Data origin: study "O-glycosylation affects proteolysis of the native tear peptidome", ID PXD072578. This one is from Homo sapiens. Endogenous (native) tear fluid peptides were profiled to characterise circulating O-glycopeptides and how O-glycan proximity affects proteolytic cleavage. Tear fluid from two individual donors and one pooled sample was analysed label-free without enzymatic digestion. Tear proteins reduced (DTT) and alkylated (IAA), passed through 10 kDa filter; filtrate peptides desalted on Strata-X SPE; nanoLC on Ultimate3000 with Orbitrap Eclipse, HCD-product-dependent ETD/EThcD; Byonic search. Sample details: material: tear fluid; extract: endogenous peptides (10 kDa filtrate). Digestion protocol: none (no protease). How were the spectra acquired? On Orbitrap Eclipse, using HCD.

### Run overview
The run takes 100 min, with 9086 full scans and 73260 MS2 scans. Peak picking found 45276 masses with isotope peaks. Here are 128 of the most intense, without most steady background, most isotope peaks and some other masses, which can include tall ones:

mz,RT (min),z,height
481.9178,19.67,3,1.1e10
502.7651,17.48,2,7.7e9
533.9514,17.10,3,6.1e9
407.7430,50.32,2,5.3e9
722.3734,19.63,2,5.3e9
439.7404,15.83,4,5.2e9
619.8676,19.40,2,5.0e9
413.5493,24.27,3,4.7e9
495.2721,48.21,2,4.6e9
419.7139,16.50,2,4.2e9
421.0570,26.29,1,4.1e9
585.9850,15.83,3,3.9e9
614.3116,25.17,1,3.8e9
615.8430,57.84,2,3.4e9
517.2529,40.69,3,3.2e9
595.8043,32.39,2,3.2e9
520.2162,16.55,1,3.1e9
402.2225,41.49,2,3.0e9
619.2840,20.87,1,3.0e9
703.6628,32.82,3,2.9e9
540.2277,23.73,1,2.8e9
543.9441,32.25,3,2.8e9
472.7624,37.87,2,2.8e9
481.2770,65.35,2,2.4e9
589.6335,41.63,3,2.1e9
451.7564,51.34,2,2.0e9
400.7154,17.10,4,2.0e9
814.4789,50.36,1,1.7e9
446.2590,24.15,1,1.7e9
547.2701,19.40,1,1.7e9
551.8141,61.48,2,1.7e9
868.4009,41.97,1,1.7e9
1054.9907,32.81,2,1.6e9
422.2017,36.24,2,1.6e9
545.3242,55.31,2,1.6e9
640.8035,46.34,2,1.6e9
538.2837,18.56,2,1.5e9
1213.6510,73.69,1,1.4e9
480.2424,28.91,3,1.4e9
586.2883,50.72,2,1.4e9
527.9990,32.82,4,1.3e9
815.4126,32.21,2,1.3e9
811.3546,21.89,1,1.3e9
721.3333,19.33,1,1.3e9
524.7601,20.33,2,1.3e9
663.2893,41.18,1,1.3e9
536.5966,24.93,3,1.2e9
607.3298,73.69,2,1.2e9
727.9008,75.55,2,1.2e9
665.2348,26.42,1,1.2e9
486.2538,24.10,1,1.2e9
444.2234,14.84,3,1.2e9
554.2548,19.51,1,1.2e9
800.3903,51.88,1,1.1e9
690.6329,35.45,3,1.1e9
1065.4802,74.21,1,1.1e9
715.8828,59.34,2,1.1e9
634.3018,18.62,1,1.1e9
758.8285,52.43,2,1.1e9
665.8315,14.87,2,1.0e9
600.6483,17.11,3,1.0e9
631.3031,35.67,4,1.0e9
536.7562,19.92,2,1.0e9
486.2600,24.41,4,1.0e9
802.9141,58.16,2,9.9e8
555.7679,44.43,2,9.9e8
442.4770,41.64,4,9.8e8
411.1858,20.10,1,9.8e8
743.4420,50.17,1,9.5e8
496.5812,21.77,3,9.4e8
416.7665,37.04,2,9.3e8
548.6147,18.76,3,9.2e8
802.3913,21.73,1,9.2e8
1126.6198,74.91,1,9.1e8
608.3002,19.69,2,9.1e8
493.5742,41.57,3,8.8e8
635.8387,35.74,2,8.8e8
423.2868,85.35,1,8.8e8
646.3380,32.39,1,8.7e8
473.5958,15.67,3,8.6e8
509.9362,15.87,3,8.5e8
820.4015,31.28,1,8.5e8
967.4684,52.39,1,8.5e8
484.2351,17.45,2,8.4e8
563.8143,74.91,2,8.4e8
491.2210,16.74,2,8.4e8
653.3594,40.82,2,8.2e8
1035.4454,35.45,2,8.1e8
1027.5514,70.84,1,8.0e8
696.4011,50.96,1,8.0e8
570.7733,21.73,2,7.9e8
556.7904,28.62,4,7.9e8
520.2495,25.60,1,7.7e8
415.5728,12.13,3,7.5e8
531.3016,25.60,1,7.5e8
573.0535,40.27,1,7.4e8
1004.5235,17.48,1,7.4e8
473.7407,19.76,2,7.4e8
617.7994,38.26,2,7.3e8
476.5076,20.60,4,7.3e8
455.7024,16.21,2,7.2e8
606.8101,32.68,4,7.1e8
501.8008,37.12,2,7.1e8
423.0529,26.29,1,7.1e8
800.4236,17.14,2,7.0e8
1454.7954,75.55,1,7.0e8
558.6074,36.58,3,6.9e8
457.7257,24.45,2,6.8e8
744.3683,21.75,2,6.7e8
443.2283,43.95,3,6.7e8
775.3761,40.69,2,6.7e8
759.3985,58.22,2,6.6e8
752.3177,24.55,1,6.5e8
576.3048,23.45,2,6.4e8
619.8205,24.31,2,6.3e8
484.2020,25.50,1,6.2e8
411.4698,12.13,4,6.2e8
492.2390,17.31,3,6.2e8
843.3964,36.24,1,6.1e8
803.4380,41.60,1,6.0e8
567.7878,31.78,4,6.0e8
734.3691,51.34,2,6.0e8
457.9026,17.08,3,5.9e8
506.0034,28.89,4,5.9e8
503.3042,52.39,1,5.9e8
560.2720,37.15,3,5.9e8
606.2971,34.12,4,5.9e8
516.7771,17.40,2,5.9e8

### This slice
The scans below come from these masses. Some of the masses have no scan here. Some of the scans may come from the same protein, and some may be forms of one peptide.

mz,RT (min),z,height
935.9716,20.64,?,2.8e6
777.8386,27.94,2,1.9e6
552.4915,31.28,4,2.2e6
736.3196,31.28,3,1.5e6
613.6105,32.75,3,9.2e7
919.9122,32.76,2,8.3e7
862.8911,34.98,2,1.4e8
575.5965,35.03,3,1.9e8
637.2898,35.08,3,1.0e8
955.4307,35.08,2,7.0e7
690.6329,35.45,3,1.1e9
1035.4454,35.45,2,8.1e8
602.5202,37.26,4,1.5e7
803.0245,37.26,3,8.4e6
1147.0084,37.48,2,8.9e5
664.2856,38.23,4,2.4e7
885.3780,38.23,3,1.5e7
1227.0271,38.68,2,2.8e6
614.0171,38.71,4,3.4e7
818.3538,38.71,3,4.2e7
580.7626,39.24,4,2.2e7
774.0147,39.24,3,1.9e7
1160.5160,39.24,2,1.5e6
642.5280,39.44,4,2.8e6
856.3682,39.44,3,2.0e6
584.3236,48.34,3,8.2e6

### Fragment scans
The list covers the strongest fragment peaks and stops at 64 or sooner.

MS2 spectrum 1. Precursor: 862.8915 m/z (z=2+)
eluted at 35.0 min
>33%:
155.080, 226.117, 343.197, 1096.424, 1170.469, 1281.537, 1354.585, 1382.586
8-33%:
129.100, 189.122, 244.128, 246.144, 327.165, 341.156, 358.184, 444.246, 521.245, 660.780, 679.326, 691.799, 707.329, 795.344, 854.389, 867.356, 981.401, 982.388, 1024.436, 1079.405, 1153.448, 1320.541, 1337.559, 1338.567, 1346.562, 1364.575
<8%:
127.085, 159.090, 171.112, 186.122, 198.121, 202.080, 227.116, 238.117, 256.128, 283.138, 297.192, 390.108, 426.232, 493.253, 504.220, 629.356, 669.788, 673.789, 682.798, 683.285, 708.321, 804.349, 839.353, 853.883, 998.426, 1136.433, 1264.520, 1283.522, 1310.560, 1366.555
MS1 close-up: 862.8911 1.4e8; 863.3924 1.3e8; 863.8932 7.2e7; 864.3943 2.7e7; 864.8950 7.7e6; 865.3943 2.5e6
Putative IDs:
1. NSRYWC[Carbamidomethyl]NDGKTPGAV, 99%
Source protein: Lysozyme C (LYZ, P61626)
Explained peaks: 343.197 (y4+), 1096.424 (b8+), 226.117 (internal PGA), 1281.537 (b10+), 155.080 (internal PG), 1382.586 (b11+), 1354.585 (a11+), 1153.448 (b9+), 691.799 (b11++), 1364.575 (b11-H2O+), 444.246 (y5+), 358.184 (b3+), 707.329 (b5+), 189.122 (y2+), 341.156 (b3-NH3+), 981.401 (b7+), 867.356 (b6+), 679.326 (a5+), 246.144 (y3+), 327.165 (internal TPGA), 854.389 (prec-NH3++), 795.344 (b14-H2O++), 1079.405 (b8-NH3+), 521.245 (b4+), 186.122 (internal GK), 504.220 (b4-NH3+), 1264.520 (b10-NH3+), 127.085 (internal PG-CO), 426.232 (y5-H2O+), 804.349 (b14++), 682.798 (b11-H2O++), 853.883 (prec-H2O++), 683.285 (b11-NH3++), 202.080 (b2+), 256.128 (internal TPG), 839.353 (a6+), 238.117 (internal TPG-H2O), 1136.433 (b9-NH3+), 171.112 (y2-H2O+), 159.090 (imm(W)), 629.356 (y7+), 390.108 (internal C[Carbamidomethyl]ND), 493.253 (a4+)

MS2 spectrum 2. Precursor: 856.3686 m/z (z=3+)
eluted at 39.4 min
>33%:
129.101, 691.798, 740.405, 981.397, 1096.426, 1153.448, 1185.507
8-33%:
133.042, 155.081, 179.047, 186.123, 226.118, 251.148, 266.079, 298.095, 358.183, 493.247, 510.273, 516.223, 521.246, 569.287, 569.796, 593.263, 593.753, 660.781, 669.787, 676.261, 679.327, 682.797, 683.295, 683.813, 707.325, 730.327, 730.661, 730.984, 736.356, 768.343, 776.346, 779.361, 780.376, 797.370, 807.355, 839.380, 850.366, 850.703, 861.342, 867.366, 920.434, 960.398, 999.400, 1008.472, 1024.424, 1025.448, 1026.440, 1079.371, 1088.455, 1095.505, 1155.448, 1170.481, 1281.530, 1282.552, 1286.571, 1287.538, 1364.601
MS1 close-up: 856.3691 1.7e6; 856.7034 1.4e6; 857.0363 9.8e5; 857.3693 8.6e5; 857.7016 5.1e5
Compared with scan 1, this peptide measures about 842.32 Da heavier. Recurring here: scan 1's b4+, b5+, b6+, b7+, b8+, b9+, b10+ and b11++. Shifted by that mass: that scan's y3+ to 1088.455 (y10+ here), y4+ to 1185.507 (y11+ here), y5+ to 1286.571 (y12+ here).
Putative IDs:
1. NSRYWC[Carbamidomethyl]NDGKTPGAVNAC[Carbamidomethyl]HLSC[Carbamidomethyl], 99%
Source protein: Lysozyme C (LYZ, P61626)
Explained peaks: 1096.426 (b8+), 1185.507 (y11+), 691.798 (b11++), 981.397 (b7+), 1153.448 (b9+), 226.118 (internal PGA), 593.263 (y11++), 1281.530 (b10+), 358.183 (b3+), 850.703 (prec-NH3+++), 707.325 (b5+), 683.295 (b11-NH3++), 266.079 (y2+), 179.047 (y1+), 861.342 (y7+), 251.148 (internal HL), 516.223 (y4+), 1026.440 (b18++), 682.797 (b11-H2O++), 867.366 (b6+), 186.123 (internal GK), 1088.455 (y10+), 521.246 (b4+), 679.327 (a5+), 133.042 (imm(C(cam))), 155.081 (internal PG), 676.261 (y5+), 850.366 (prec-H2O+++), 298.095 (internal C[Carbamidomethyl]H), 1286.571 (y12+), 1364.601 (b11-H2O+), 736.356 (y14++), 960.398 (y8+)

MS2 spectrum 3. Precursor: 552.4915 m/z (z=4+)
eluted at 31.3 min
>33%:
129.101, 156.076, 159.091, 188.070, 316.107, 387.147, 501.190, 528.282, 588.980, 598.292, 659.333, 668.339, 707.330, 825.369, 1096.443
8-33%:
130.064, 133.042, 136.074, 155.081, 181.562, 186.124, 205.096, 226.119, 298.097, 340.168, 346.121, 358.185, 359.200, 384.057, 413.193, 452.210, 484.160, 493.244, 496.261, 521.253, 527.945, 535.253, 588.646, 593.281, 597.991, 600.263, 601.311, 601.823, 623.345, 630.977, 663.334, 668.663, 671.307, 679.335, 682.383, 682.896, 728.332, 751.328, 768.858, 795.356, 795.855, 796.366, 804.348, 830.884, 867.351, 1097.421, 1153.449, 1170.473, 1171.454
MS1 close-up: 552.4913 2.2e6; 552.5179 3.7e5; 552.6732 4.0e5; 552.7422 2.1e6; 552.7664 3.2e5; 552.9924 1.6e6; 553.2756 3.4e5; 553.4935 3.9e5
Compared with scan 2, this peptide measures about 360.15 Da lighter. Shared peaks include that scan's b3+, b4+, b5+, b6+, b8+ and b9+. Moved by the same mass: that scan's y4+ to 156.076 (y1+ here), y5+ to 316.107 (y2+ here), y7+ to 501.190 (y4+ here), y8+ to 600.263 (y5+ here), y11+ to 825.369 (y8+ here).
Putative IDs:
1. NSRYWC[Carbamidomethyl]NDGKTPGAVNAC[Carbamidomethyl]H, 99%
Source protein: Lysozyme C (LYZ, P61626)
Explained peaks: 501.190 (y4+), 156.076 (y1+), 825.369 (y8+), 316.107 (y2+), 707.330 (b5+), 387.147 (y3+), 159.091 (imm(W)), 1096.443 (b8+), 795.855 (b14-NH3++), 136.074 (imm(Y)), 226.119 (internal PGA), 358.185 (b3+), 133.042 (imm(C(cam))), 679.335 (a5+), 521.253 (b4+), 600.263 (y5+), 1153.449 (b9+), 867.351 (b6+), 804.348 (b14++), 298.097 (y2-H2O+), 340.168 (b3-H2O+), 795.356 (b14-H2O++), 346.121 (internal NAC[Carbamidomethyl]), 413.193 (y8++), 484.160 (y4-NH3+)

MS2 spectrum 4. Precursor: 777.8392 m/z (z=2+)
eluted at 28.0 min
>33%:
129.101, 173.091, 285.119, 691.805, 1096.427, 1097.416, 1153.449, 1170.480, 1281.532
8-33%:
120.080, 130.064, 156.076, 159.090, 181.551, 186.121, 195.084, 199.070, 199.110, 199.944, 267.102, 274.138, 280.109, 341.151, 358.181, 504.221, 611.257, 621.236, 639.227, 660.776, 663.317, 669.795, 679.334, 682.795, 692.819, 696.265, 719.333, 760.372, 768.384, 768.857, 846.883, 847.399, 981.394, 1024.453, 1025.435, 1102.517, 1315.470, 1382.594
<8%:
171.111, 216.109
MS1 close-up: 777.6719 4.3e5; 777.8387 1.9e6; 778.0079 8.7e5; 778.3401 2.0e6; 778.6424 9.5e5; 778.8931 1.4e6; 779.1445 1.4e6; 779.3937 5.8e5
Against scan 1, the neutral mass is about 170.10 Da lighter. The peaks in common include that scan's b3+, b7+, b8+, b9+, b10+, b11+ and b11++. Moved by the same mass: that scan's y4+ to 173.091 (y2+ here), y5+ to 274.138 (y3+ here).
Putative IDs:
1. NSRYWC[Carbamidomethyl]NDGKTPG, 98%
Source protein: Lysozyme C (LYZ, P61626)
Explained peaks: 173.091 (y2+), 1096.427 (b8+), 691.805 (b11++), 1281.532 (b10+), 1153.449 (b9+), 358.181 (b3+), 274.138 (y3+), 981.394 (b7+), 682.795 (b11-H2O++), 341.151 (b3-NH3+), 1382.594 (b11+), 504.221 (b4-NH3+), 159.090 (imm(W))

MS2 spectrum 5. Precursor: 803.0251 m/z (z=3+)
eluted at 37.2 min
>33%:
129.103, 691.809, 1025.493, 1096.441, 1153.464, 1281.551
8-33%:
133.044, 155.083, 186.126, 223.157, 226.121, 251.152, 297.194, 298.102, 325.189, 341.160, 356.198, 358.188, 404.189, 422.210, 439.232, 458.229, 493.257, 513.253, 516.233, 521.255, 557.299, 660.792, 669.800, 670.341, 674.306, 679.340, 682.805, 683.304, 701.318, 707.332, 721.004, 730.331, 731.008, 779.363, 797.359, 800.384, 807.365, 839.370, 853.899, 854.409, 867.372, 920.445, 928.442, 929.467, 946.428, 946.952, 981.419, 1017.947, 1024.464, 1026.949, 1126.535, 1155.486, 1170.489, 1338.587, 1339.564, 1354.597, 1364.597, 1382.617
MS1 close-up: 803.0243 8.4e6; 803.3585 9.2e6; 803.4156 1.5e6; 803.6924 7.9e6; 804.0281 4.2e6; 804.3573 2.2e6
Compared with scan 2, this peptide measures about 160.03 Da lighter. Recurring here: scan 2's b4+, b5+, b6+, b7+, b8+, b9+, b10+ and b11++. Moved by the same mass: scan 2's y4+ to 356.198 (y3+ here), y5+ to 516.233 (y4+ here), y7+ to 701.318 (y6+ here), y8+ to 800.384 (y7+ here), y10+ to 928.442 (y9+ here).
Putative IDs:
1. NSRYWC[Carbamidomethyl]NDGKTPGAVNAC[Carbamidomethyl]HLS, 99%
Source protein: Lysozyme C (LYZ, P61626)
Explained peaks: 1025.493 (y10+), 1096.441 (b8+), 691.809 (b11++), 1153.464 (b9+), 1281.551 (b10+), 226.121 (internal PGA), 707.332 (b5+), 981.419 (b7+), 358.188 (b3+), 1126.535 (y11+), 186.126 (internal GK), 513.253 (y10++), 356.198 (y3+), 701.318 (y6+), 683.304 (y6-H2O+), 928.442 (y9+), 682.805 (b11-H2O++), 679.340 (a5+), 251.152 (internal HL), 867.372 (b6+), 133.044 (imm(C(cam))), 493.257 (a4+), 521.255 (b4+), 325.189 (internal PGAV), 155.083 (internal PG), 516.233 (y4+), 1364.597 (b11-H2O+), 1382.617 (b11+), 341.160 (b3-NH3+), 298.102 (internal C[Carbamidomethyl]H), 223.157 (internal HL-CO), 839.370 (a6+), 1017.947 (b18-NH3++), 853.899 (b15++), 797.359 (prec-NH3+++), 800.384 (y7+)

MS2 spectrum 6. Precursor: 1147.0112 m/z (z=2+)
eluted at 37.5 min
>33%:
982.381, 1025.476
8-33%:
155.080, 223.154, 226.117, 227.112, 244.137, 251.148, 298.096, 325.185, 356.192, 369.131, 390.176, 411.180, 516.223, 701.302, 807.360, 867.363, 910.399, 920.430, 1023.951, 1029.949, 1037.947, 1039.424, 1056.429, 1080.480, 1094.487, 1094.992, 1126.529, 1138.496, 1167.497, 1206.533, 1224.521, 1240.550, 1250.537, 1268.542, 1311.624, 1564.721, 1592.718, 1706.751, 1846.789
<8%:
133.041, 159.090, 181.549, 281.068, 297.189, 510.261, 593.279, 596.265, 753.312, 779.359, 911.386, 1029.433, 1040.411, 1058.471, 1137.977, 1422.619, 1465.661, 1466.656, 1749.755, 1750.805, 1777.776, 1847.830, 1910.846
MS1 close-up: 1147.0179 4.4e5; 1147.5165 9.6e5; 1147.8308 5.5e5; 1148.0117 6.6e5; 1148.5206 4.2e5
Relative to scan 5, the neutral mass is about 114.05 Da lighter. Shared peaks include that scan's y3+, y4+, y6+, y10+ and y11+. Shifted by that mass: scan 5's b3+ to 244.137 (b2+ here), b5+ to 593.279 (b4+ here), b6+ to 753.312 (b5+ here), b7+ to 867.363 (b6+ here), b8+ to 982.381 (b7+ here).
Putative IDs:
1. SRYWC[Carbamidomethyl]NDGKTPGAVNAC[Carbamidomethyl]HLS, 99%
Source protein: Lysozyme C (LYZ, P61626)
Explained peaks: 982.381 (b7+), 1025.476 (y10+), 1094.992 (y19-NH3++), 227.112 (b2-NH3+), 1167.497 (b9+), 356.192 (y3+), 251.148 (internal HL), 1268.542 (b10+), 1037.947 (b18++), 1138.496 (prec-NH3++), 1094.487 (b19++), 298.096 (internal C[Carbamidomethyl]H), 1240.550 (a10+), 226.117 (internal PGA), 1250.537 (b10-H2O+), 223.154 (internal HL-CO), 1311.624 (y13+), 1564.721 (a14+), 244.137 (b2+), 516.223 (y4+), 390.176 (b3-NH3+), 867.363 (b6+), 701.302 (y6+), 1126.529 (y11+), 155.080 (internal PG), 325.185 (internal PGAV), 1706.751 (b15+), 1592.718 (b14+), 411.180 (internal C[Carbamidomethyl]HL), 369.131 (internal AC[Carbamidomethyl]H), 593.279 (b4+), 1777.776 (b16+), 510.261 (internal PGAVNA), 1029.433 (b18-NH3++), 753.312 (b5+), 911.386 (y9-NH3+), 133.041 (imm(C(cam))), 1422.619 (b12+), 159.090 (imm(W))

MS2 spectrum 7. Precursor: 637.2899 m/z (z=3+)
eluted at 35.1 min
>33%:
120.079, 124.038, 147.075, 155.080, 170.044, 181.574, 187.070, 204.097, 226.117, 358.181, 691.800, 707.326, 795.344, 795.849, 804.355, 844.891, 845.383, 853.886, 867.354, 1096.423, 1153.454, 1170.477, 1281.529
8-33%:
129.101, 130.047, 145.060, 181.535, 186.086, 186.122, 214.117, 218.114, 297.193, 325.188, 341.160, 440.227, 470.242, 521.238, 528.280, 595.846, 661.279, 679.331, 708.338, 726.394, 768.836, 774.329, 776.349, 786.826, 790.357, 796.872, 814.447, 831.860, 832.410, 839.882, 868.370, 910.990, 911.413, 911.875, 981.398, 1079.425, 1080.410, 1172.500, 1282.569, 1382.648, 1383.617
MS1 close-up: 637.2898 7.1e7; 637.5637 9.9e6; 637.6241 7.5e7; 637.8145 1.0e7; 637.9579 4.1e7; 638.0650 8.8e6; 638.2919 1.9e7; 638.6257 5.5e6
Relative to scan 1, this peptide measures about 185.08 Da heavier. Shared peaks include that scan's b5+, b6+, b7+, b8+, b9+, b10+, b11++ and b14++. Moved by the same mass: scan 1's y4+ to 528.280 (y6+ here), y7+ to 814.447 (y9+ here).
Putative IDs:
1. NSRYWC[Carbamidomethyl]NDGKTPGAVNA, 99%
Source protein: Lysozyme C (LYZ, P61626)
Explained peaks: 1096.423 (b8+), 204.097 (y2+), 226.117 (internal PGA), 187.070 (y2-NH3+), 795.849 (b14-NH3++), 707.326 (b5+), 1153.454 (b9+), 795.344 (b14-H2O++), 845.383 (b15-NH3++), 804.355 (b14++), 358.181 (b3+), 844.891 (b15-H2O++), 155.080 (internal PG), 691.800 (b11++), 867.354 (b6+), 853.886 (b15++), 1281.529 (b10+), 528.280 (y6+), 981.398 (b7+), 679.331 (a5+), 521.238 (b4+), 186.086 (y2-H2O+), 768.836 (b13++), 214.117 (internal VN), 814.447 (y9+), 325.188 (internal PGAV), 186.122 (internal GK), 341.160 (b3-NH3+)

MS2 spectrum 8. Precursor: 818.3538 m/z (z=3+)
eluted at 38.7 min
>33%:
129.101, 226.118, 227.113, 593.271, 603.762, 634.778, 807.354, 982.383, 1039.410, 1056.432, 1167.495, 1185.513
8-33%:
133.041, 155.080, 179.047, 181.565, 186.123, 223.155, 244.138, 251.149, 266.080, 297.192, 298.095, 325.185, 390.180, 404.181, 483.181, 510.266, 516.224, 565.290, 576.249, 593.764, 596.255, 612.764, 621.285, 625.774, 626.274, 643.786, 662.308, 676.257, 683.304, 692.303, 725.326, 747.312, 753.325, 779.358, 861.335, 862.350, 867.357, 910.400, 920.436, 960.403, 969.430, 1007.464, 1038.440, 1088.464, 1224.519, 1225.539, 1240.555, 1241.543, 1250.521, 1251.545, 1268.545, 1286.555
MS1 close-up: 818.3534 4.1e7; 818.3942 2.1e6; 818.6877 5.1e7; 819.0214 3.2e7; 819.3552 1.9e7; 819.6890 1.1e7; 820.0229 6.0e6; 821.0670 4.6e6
Relative to scan 2, this peptide measures about 114.04 Da lighter. Shared peaks include that scan's y2+, y4+, y5+, y7+, y8+, y10+, y11+ and y12+. Moved by the same mass: scan 2's b3+ to 244.138 (b2+ here), b6+ to 753.325 (b5+ here), b7+ to 867.357 (b6+ here), b8+ to 982.383 (b7+ here), b9+ to 1039.410 (b8+ here).
Putative IDs:
1. SRYWC[Carbamidomethyl]NDGKTPGAVNAC[Carbamidomethyl]HLSC[Carbamidomethyl], 99%
Source protein: Lysozyme C (LYZ, P61626)
Explained peaks: 982.383 (b7+), 1185.513 (y11+), 634.778 (b10++), 1167.495 (b9+), 1039.410 (b8+), 227.113 (b2-NH3+), 226.118 (internal PGA), 179.047 (y1+), 1268.545 (b10+), 861.335 (y7+), 266.080 (y2+), 753.325 (b5+), 516.224 (y4+), 155.080 (internal PG), 626.274 (b10-NH3++), 251.149 (internal HL), 867.357 (b6+), 625.774 (b10-H2O++), 1240.555 (a10+), 1088.464 (y10+), 186.123 (internal GK), 960.403 (y8+), 1250.521 (b10-H2O+), 676.257 (y5+), 325.185 (internal PGAV), 969.430 (b17++), 244.138 (b2+), 133.041 (imm(C(cam))), 390.180 (b3-NH3+), 1286.555 (y12+), 576.249 (b4-NH3+), 683.304 (b11++), 643.786 (y12++), 298.095 (internal C[Carbamidomethyl]H), 223.155 (internal HL-CO), 483.181 (b7-NH3++), 510.266 (internal PGAVNA)

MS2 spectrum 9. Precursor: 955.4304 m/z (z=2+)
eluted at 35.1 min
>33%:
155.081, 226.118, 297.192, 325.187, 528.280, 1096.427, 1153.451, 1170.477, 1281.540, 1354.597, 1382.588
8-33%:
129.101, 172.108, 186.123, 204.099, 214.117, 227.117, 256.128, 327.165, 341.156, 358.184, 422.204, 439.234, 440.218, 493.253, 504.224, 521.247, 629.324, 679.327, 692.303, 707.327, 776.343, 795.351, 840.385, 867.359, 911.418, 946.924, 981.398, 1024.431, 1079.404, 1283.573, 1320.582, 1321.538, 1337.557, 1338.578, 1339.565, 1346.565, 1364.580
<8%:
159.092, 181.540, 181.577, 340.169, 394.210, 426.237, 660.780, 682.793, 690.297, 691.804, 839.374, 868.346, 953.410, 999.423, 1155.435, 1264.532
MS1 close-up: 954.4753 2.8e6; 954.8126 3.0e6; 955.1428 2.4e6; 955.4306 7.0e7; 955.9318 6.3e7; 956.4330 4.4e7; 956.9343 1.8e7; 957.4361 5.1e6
Same neutral mass as scan 7, at another charge and at about the same time. The peaks in common include that scan's b6+, b7+, b8+, b9+, b10+, b11++, y2+ and y6+.
Putative IDs:
1. NSRYWC[Carbamidomethyl]NDGKTPGAVNA, 99%
Source protein: Lysozyme C (LYZ, P61626)
Explained peaks: 1096.427 (b8+), 226.118 (internal PGA), 528.280 (y6+), 1281.540 (b10+), 155.081 (internal PG), 325.187 (internal PGAV), 1354.597 (a11+), 1382.588 (b11+), 1153.451 (b9+), 1364.580 (b11-H2O+), 358.184 (b3+), 707.327 (b5+), 341.156 (b3-NH3+), 981.398 (b7+), 439.234 (internal PGAVN), 679.327 (a5+), 327.165 (internal TPGA), 629.324 (y7+), 204.099 (y2+), 867.359 (b6+), 493.253 (a4+), 521.247 (b4+), 795.351 (b14-H2O++), 692.303 (b11++ isotope), 946.924 (prec-NH3++), 1079.404 (b8-NH3+), 504.224 (b4-NH3+), 214.117 (internal VN), 256.128 (internal TPG), 186.123 (internal GK), 1264.532 (b10-NH3+), 682.793 (b11-H2O++), 340.169 (b3-H2O+), 691.804 (b11++), 953.410 (a7+), 690.297 (b5-NH3+), 159.092 (imm(W))

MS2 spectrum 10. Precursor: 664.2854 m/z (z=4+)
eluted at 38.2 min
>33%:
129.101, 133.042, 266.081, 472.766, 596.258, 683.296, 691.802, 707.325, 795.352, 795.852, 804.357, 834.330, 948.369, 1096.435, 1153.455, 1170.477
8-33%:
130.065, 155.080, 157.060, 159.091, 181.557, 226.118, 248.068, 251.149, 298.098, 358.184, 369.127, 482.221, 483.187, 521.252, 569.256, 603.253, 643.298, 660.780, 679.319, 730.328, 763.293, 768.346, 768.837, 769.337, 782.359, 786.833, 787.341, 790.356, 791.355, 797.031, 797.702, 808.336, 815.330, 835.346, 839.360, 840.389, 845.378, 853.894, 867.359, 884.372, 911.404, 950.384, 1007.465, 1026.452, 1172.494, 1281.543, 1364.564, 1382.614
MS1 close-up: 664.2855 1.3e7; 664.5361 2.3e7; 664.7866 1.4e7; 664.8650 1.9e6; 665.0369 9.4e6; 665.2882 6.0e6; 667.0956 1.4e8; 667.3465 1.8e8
Compared with scan 2, the neutral mass is about 87.03 Da heavier. Shared peaks include scan 2's b4+, b5+, b6+, b8+, b9+, b10+, b11++ and b18++. Shifted by that mass: that scan's y1+ to 266.081 (y2+ here), y4+ to 603.253 (y5+ here), y5+ to 763.293 (y6+ here), y7+ to 948.369 (y8+ here).
Putative IDs:
1. NSRYWC[Carbamidomethyl]NDGKTPGAVNAC[Carbamidomethyl]HLSC[Carbamidomethyl]S, 99%
Source protein: Lysozyme C (LYZ, P61626)
Explained peaks: 804.357 (b14++), 1096.435 (b8+), 795.852 (b14-NH3++), 795.352 (b14-H2O++), 948.369 (y8+), 707.325 (b5+), 691.802 (b11++), 1153.455 (b9+), 133.042 (imm(C(cam))), 683.296 (b11-NH3++), 834.330 (y7+), 266.081 (y2+), 763.293 (y6+), 853.894 (b15++), 845.378 (b15-NH3++), 1281.543 (b10+), 521.252 (b4+), 769.337 (b13++ isotope), 226.118 (internal PGA), 298.098 (internal C[Carbamidomethyl]H), 867.359 (b6+), 603.253 (y5+), 358.184 (b3+), 768.837 (b13++), 159.091 (imm(W)), 248.068 (y2-H2O+), 482.221 (internal AC[Carbamidomethyl]HL), 839.360 (a6+), 797.031 (b21+++), 730.328 (b19+++), 1026.452 (b18++), 1364.564 (b11-H2O+), 1382.614 (b11+)

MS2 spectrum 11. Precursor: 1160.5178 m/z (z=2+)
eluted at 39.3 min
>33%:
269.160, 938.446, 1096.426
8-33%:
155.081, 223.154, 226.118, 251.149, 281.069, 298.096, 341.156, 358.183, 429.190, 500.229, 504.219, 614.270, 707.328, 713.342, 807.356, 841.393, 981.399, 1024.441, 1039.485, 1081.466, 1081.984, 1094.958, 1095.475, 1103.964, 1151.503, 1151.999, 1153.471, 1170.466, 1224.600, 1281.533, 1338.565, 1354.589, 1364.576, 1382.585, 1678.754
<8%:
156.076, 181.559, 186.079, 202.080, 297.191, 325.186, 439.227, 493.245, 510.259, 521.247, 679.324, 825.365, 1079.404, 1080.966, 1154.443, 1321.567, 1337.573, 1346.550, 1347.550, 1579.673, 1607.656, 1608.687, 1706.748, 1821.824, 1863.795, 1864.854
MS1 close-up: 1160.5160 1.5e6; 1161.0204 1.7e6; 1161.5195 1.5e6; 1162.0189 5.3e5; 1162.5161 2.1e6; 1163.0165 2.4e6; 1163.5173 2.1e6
Against scan 5, this peptide measures about 87.03 Da lighter. The peaks in common include scan 5's b3+, b4+, b5+, b7+, b8+ and b10+. Moved by the same mass: that scan's y3+ to 269.160 (y2+ here), y4+ to 429.190 (y3+ here), y7+ to 713.342 (y6+ here), y9+ to 841.393 (y8+ here), y10+ to 938.446 (y9+ here).
Putative IDs:
1. NSRYWC[Carbamidomethyl]NDGKTPGAVNAC[Carbamidomethyl]HL, 99%
Source protein: Lysozyme C (LYZ, P61626)
Explained peaks: 1096.426 (b8+), 269.160 (y2+), 938.446 (y9+), 1281.533 (b10+), 1151.999 (prec-NH3++), 614.270 (y5+), 429.190 (y3+), 1382.585 (b11+), 298.096 (internal C[Carbamidomethyl]H), 1224.600 (y12+), 226.118 (internal PGA), 1354.589 (a11+), 341.156 (b3-NH3+), 358.183 (b3+), 1364.576 (b11-H2O+), 251.149 (y2-H2O+), 1039.485 (y10+), 1094.958 (b19++), 500.229 (y4+), 707.328 (b5+), 1151.503 (prec-H2O++), 981.399 (b7+), 713.342 (y6+), 155.081 (internal PG), 807.356 (y15++), 841.393 (y8+), 504.219 (b4-NH3+), 439.227 (internal PGAVN), 325.186 (internal PGAV), 1079.404 (b8-NH3+), 1706.748 (b15+), 679.324 (a5+), 202.080 (b2+), 521.247 (b4+)

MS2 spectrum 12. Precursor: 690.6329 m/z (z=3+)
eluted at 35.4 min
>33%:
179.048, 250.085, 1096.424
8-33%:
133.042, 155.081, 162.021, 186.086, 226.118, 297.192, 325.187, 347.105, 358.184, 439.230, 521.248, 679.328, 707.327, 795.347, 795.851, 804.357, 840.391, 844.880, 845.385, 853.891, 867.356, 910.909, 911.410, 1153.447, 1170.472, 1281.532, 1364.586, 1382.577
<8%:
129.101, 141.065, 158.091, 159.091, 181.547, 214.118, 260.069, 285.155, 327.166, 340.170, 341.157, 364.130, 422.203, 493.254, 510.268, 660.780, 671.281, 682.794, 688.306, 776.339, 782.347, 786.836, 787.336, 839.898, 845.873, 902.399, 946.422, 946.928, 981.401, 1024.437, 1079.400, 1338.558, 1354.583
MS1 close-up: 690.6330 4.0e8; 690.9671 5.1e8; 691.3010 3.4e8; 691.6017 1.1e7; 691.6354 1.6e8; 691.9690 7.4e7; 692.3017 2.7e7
Against scan 3, this peptide measures about 137.06 Da lighter. Shared peaks include that scan's b3+, b4+, b5+, b6+, b8+, b9+ and b14++. Moved by the same mass: scan 3's y2+ to 179.048 (y1+ here), y3+ to 250.085 (y2+ here), y4+ to 364.130 (y3+ here), y8+ to 688.306 (y7+ here).
Putative IDs:
1. NSRYWC[Carbamidomethyl]NDGKTPGAVNAC[Carbamidomethyl], 99%
Source protein: Lysozyme C (LYZ, P61626)
Explained peaks: 179.048 (y1+), 1096.424 (b8+), 250.085 (y2+), 226.118 (internal PGA), 133.042 (imm(C(cam))), 1153.447 (b9+), 707.327 (b5+), 795.851 (b14-NH3++), 358.184 (b3+), 155.081 (internal PG), 911.410 (b16++ isotope), 1281.532 (b10+), 804.357 (b14++), 845.385 (b15-NH3++), 439.230 (internal PGAVN), 795.347 (b14-H2O++), 867.356 (b6+), 910.909 (b16++), 325.187 (internal PGAV), 853.891 (b15++), 186.086 (internal NA), 347.105 (y3-NH3+), 521.248 (b4+), 1382.577 (b11+), 679.328 (a5+), 1364.586 (b11-H2O+), 844.880 (b15-H2O++), 981.401 (b7+), 946.928 (b17++ isotope), 671.281 (y7-NH3+), 364.130 (y3+), 510.268 (internal PGAVNA), 158.091 (internal NA-CO), 688.306 (y7+), 285.155 (internal AVN), 682.794 (b11-H2O++), 341.157 (b3-NH3+), 902.399 (b16-NH3++), 327.166 (internal TPGA), 946.422 (b17++), 214.118 (internal VN), 493.254 (a4+), 340.170 (b3-H2O+), 159.091 (imm(W)), 1079.400 (b8-NH3+)

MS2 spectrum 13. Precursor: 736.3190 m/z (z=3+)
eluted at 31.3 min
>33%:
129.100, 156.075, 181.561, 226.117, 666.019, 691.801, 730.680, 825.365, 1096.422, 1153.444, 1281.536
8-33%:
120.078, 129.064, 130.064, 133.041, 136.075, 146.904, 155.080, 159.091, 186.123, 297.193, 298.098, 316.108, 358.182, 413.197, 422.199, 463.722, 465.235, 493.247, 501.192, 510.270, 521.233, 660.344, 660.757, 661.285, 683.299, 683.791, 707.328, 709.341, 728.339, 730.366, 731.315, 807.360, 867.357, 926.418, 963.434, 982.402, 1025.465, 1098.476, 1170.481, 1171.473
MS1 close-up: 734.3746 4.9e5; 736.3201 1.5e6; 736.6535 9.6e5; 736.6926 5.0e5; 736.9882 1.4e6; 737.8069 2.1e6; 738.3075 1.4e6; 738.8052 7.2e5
The same neutral mass as scan 3, in a different charge state and at about the same time. Recurring here: scan 3's b5+, b6+, b8+, b9+, y1+, y2+, y4+ and y8+.
Putative IDs:
1. NSRYWC[Carbamidomethyl]NDGKTPGAVNAC[Carbamidomethyl]H, 99%
Source protein: Lysozyme C (LYZ, P61626)
Explained peaks: 825.365 (y8+), 156.075 (y1+), 1096.422 (b8+), 691.801 (b11++), 1153.444 (b9+), 226.117 (internal PGA), 1281.536 (b10+), 316.108 (y2+), 186.123 (internal GK), 707.328 (b5+), 683.299 (b11-NH3++), 926.418 (y9+), 155.080 (internal PG), 358.182 (b3+), 501.192 (y4+), 867.357 (b6+), 731.315 (b12-H2O++), 159.091 (imm(W)), 298.098 (y2-H2O+), 510.270 (internal PGAVNA), 136.075 (imm(Y)), 129.064 (internal GA)

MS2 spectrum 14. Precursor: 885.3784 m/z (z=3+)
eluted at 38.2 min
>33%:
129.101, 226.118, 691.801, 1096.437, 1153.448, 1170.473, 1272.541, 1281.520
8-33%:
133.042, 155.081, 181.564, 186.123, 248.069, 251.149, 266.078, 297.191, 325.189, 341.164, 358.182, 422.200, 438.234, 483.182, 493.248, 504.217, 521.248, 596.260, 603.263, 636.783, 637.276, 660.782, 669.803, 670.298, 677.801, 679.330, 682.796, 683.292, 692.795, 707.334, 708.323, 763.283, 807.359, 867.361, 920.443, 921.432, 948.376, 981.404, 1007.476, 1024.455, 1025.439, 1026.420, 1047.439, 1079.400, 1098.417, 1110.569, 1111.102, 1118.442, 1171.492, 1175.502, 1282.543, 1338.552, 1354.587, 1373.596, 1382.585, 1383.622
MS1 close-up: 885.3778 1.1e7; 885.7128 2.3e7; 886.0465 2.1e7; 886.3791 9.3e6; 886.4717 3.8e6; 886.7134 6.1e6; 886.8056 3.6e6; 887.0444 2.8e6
Same neutral mass as scan 10, at another charge and at about the same time. The peaks in common include that scan's b9+, b10+, b11+, b11++, y2+, y5+, y6+ and y8+.
Putative IDs:
1. NSRYWC[Carbamidomethyl]NDGKTPGAVNAC[Carbamidomethyl]HLSC[Carbamidomethyl]S, 99%
Source protein: Lysozyme C (LYZ, P61626)
Explained peaks: 1096.437 (b8+), 1272.541 (y12+), 691.801 (b11++), 1153.448 (b9+), 1281.520 (b10+), 226.118 (internal PGA), 358.182 (b3+), 707.334 (b5+), 981.404 (b7+), 186.123 (internal GK), 683.292 (b11-NH3++), 636.783 (y12++), 867.361 (b6+), 251.149 (internal HL), 521.248 (b4+), 266.078 (y2+), 155.081 (internal PG), 679.330 (a5+), 603.263 (y5+), 763.283 (y6+), 1382.585 (b11+), 948.376 (y8+), 133.042 (imm(C(cam))), 248.069 (y2-H2O+), 1373.596 (y13+), 504.217 (b4-NH3+), 325.189 (internal PGAV), 1175.502 (y11+), 1047.439 (y9+), 682.796 (b11-H2O++), 1079.400 (b8-NH3+), 483.182 (internal NAC[Carbamidomethyl]H)

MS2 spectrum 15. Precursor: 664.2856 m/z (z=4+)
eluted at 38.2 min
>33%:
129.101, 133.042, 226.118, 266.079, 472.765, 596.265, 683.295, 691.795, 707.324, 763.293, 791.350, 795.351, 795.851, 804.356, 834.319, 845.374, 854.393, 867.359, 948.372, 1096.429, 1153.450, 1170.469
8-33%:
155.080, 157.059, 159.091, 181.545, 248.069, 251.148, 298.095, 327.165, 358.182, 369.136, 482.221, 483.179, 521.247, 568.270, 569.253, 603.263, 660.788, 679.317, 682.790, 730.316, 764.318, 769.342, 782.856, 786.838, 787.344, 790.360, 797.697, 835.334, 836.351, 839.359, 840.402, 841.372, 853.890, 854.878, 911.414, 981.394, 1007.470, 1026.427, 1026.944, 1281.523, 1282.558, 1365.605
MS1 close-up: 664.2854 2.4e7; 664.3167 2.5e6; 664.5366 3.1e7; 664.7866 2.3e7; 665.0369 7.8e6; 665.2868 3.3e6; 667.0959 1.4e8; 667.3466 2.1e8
The same neutral mass as scan 14, in a different charge state and at about the same time. Shared peaks include scan 14's b8+, b9+, b10+, b11++, y2+, y5+, y6+ and y8+.
Putative IDs:
1. NSRYWC[Carbamidomethyl]NDGKTPGAVNAC[Carbamidomethyl]HLSC[Carbamidomethyl]S, 99%
Source protein: Lysozyme C (LYZ, P61626)
Explained peaks: 804.356 (b14++), 795.851 (b14-NH3++), 1096.429 (b8+), 948.372 (y8+), 795.351 (b14-H2O++), 691.795 (b11++), 707.324 (b5+), 683.295 (b11-NH3++), 1153.450 (b9+), 266.079 (y2+), 133.042 (imm(C(cam))), 763.293 (y6+), 854.393 (b15++ isotope), 226.118 (internal PGA), 867.359 (b6+), 834.319 (y7+), 845.374 (b15-NH3++), 1281.523 (b10+), 248.069 (y2-H2O+), 853.890 (b15++), 603.263 (y5+), 358.182 (b3+), 981.394 (b7+), 521.247 (b4+), 483.179 (internal NAC[Carbamidomethyl]H), 369.136 (internal AC[Carbamidomethyl]H), 251.148 (internal HL), 298.095 (internal C[Carbamidomethyl]H), 482.221 (internal AC[Carbamidomethyl]HL), 155.080 (internal PG), 1026.427 (b18++), 327.165 (internal TPGA), 730.316 (b19+++), 159.091 (imm(W)), 839.359 (a6+), 682.790 (b11-H2O++)

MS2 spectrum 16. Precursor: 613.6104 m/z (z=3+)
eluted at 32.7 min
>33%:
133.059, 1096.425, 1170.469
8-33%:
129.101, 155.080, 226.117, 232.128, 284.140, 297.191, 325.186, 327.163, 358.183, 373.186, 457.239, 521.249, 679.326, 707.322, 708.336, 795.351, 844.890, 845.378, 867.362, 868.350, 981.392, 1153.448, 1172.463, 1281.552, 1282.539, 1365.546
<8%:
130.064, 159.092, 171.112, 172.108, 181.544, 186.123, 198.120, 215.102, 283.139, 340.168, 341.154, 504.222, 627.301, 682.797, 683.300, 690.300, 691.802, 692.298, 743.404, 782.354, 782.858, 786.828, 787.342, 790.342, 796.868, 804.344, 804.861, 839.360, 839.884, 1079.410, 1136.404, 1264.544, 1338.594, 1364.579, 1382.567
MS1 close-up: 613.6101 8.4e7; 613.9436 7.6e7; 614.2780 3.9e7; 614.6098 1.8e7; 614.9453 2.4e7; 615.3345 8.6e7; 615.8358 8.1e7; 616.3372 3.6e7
Against scan 9, this peptide measures about 71.04 Da lighter. The peaks in common include scan 9's b5+, b6+, b7+, b8+, b9+, b10+, b11+ and b11++. Moved by the same mass: scan 9's y2+ to 133.059 (y1+ here), y6+ to 457.239 (y5+ here).
Putative IDs:
1. NSRYWC[Carbamidomethyl]NDGKTPGAVN, 99%
Source protein: Lysozyme C (LYZ, P61626)
Explained peaks: 133.059 (y1+), 1096.425 (b8+), 226.117 (internal PGA), 1153.448 (b9+), 707.322 (b5+), 155.080 (internal PG), 795.351 (b14-H2O++), 358.183 (b3+), 867.362 (b6+), 457.239 (y5+), 845.378 (b15-NH3++), 1281.552 (b10+), 521.249 (b4+), 679.326 (a5+), 325.186 (internal PGAV), 1365.546 (b11-NH3+), 981.392 (b7+), 844.890 (b15-H2O++), 232.128 (y2+), 327.163 (internal TPGA), 1079.410 (b8-NH3+), 215.102 (y2-NH3+), 683.300 (b11-H2O++ isotope), 804.344 (b14++), 692.298 (b11++ isotope), 1364.579 (b11-H2O+), 682.797 (b11-H2O++), 159.092 (imm(W)), 504.222 (b4-NH3+), 839.360 (a6+), 341.154 (b3-NH3+), 743.404 (y8+), 340.168 (b3-H2O+), 691.802 (b11++), 1382.567 (b11+), 171.112 (internal AV), 690.300 (b5-NH3+), 186.123 (internal GK), 1136.404 (b9-NH3+)

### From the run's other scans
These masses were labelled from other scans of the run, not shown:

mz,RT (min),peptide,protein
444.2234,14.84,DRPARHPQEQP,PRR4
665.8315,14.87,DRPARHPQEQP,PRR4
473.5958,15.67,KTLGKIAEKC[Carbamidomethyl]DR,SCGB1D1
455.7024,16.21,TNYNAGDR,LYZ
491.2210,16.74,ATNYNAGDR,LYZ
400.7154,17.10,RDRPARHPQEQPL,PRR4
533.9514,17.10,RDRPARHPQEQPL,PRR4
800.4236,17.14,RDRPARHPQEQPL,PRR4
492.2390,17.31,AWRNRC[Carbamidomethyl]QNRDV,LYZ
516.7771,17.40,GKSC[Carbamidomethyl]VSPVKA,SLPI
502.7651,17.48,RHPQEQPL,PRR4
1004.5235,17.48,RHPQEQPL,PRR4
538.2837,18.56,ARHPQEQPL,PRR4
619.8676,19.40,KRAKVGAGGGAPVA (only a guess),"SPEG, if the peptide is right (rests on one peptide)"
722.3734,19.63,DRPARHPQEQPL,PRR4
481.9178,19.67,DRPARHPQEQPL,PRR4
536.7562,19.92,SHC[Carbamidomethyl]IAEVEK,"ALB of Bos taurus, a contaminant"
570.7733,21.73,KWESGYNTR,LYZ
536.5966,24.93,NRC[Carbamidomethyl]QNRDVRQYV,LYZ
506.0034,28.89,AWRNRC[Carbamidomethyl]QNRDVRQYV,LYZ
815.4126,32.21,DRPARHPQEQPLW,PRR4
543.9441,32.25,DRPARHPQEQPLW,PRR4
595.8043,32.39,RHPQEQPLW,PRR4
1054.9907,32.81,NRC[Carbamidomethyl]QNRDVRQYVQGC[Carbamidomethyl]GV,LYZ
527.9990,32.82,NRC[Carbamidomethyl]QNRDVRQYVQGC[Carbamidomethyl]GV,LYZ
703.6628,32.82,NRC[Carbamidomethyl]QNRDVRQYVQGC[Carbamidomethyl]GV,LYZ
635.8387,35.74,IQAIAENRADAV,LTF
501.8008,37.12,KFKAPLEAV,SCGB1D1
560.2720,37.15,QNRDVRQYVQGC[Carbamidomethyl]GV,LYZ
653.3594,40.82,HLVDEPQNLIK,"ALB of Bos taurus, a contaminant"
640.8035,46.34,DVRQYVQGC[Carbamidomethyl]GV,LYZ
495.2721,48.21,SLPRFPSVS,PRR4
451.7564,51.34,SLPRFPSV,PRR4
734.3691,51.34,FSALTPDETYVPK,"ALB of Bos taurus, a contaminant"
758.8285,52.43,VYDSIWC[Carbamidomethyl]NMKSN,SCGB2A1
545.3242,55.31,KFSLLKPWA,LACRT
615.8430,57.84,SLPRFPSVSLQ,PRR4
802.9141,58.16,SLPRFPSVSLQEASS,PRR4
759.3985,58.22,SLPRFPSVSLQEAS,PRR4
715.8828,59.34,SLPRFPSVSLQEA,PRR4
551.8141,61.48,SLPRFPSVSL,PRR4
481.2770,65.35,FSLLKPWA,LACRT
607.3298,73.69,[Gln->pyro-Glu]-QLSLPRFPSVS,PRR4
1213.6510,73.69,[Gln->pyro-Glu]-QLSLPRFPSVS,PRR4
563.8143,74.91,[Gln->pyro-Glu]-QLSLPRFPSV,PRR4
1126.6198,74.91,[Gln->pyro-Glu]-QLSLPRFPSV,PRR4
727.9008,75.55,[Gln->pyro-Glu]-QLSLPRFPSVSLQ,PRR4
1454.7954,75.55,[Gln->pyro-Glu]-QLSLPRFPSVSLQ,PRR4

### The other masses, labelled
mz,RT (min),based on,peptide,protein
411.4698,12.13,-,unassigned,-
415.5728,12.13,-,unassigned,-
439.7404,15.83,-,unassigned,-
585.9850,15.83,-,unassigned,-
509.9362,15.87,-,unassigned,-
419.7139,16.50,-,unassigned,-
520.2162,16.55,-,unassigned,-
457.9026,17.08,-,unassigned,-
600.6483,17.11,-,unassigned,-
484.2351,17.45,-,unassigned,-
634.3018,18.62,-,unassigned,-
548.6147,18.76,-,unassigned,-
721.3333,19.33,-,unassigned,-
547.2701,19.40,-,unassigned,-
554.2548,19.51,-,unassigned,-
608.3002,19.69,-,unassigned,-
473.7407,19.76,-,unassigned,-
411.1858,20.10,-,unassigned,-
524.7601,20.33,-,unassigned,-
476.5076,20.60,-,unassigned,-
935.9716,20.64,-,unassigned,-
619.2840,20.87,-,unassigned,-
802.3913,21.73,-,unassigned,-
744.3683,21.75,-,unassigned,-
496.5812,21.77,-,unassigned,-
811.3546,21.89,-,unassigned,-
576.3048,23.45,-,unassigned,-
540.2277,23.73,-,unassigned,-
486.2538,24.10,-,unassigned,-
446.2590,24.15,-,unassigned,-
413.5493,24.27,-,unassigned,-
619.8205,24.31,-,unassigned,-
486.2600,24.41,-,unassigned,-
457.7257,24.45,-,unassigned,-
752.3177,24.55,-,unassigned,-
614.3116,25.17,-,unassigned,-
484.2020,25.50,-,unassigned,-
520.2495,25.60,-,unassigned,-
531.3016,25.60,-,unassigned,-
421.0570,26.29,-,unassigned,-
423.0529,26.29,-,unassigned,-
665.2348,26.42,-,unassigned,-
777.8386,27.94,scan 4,NSRYWC[Carbamidomethyl]NDGKTPG,LYZ
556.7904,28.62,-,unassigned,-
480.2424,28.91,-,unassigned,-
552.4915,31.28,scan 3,NSRYWC[Carbamidomethyl]NDGKTPGAVNAC[Carbamidomethyl]H,LYZ
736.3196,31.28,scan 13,NSRYWC[Carbamidomethyl]NDGKTPGAVNAC[Carbamidomethyl]H,LYZ
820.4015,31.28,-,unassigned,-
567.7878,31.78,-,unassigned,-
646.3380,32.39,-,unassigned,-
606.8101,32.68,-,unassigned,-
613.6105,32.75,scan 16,NSRYWC[Carbamidomethyl]NDGKTPGAVN,LYZ
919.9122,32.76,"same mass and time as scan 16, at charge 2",NSRYWC[Carbamidomethyl]NDGKTPGAVN,LYZ
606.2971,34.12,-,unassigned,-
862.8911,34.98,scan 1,NSRYWC[Carbamidomethyl]NDGKTPGAV,LYZ
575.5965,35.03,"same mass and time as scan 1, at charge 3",NSRYWC[Carbamidomethyl]NDGKTPGAV,LYZ
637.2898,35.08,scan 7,NSRYWC[Carbamidomethyl]NDGKTPGAVNA,LYZ
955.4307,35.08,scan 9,NSRYWC[Carbamidomethyl]NDGKTPGAVNA,LYZ
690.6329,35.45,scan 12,NSRYWC[Carbamidomethyl]NDGKTPGAVNAC[Carbamidomethyl],LYZ
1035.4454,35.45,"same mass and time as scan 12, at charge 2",NSRYWC[Carbamidomethyl]NDGKTPGAVNAC[Carbamidomethyl],LYZ
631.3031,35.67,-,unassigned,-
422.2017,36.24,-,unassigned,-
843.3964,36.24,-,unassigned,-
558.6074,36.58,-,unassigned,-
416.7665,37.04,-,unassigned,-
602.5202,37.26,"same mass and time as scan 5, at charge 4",NSRYWC[Carbamidomethyl]NDGKTPGAVNAC[Carbamidomethyl]HLS,LYZ
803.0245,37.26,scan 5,NSRYWC[Carbamidomethyl]NDGKTPGAVNAC[Carbamidomethyl]HLS,LYZ
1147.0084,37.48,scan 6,SRYWC[Carbamidomethyl]NDGKTPGAVNAC[Carbamidomethyl]HLS,LYZ
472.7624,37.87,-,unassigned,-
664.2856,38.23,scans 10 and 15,NSRYWC[Carbamidomethyl]NDGKTPGAVNAC[Carbamidomethyl]HLSC[Carbamidomethyl]S,LYZ
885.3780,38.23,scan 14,NSRYWC[Carbamidomethyl]NDGKTPGAVNAC[Carbamidomethyl]HLSC[Carbamidomethyl]S,LYZ
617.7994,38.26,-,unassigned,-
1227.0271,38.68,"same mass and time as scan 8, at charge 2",SRYWC[Carbamidomethyl]NDGKTPGAVNAC[Carbamidomethyl]HLSC[Carbamidomethyl],LYZ
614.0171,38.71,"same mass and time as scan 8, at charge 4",SRYWC[Carbamidomethyl]NDGKTPGAVNAC[Carbamidomethyl]HLSC[Carbamidomethyl],LYZ
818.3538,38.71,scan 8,SRYWC[Carbamidomethyl]NDGKTPGAVNAC[Carbamidomethyl]HLSC[Carbamidomethyl],LYZ
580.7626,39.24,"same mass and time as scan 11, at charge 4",NSRYWC[Carbamidomethyl]NDGKTPGAVNAC[Carbamidomethyl]HL,LYZ
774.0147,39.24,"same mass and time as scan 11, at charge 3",NSRYWC[Carbamidomethyl]NDGKTPGAVNAC[Carbamidomethyl]HL,LYZ
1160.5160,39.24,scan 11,NSRYWC[Carbamidomethyl]NDGKTPGAVNAC[Carbamidomethyl]HL,LYZ
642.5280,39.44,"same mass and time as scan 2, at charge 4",NSRYWC[Carbamidomethyl]NDGKTPGAVNAC[Carbamidomethyl]HLSC[Carbamidomethyl],LYZ
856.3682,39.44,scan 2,NSRYWC[Carbamidomethyl]NDGKTPGAVNAC[Carbamidomethyl]HLSC[Carbamidomethyl],LYZ
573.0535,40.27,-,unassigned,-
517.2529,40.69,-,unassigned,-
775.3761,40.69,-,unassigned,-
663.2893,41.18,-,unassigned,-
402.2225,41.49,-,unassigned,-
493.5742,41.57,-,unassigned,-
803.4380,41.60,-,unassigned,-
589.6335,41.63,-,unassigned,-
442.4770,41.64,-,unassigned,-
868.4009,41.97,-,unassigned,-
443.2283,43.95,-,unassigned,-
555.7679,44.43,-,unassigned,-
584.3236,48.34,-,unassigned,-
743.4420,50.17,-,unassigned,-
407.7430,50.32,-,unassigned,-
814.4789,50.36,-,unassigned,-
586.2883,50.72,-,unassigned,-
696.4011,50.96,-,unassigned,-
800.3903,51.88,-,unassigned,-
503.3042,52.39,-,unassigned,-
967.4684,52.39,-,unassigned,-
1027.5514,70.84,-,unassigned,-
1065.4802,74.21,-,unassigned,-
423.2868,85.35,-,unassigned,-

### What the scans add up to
- Scans 1, 2, 3, 4, 5, 6, 7, 8, 9, 10, 11, 12, 13, 14, 15 and 16: 12 peptides of Lysozyme C (LYZ, P61626). These scans cover residues 78-100 of its 148 residues.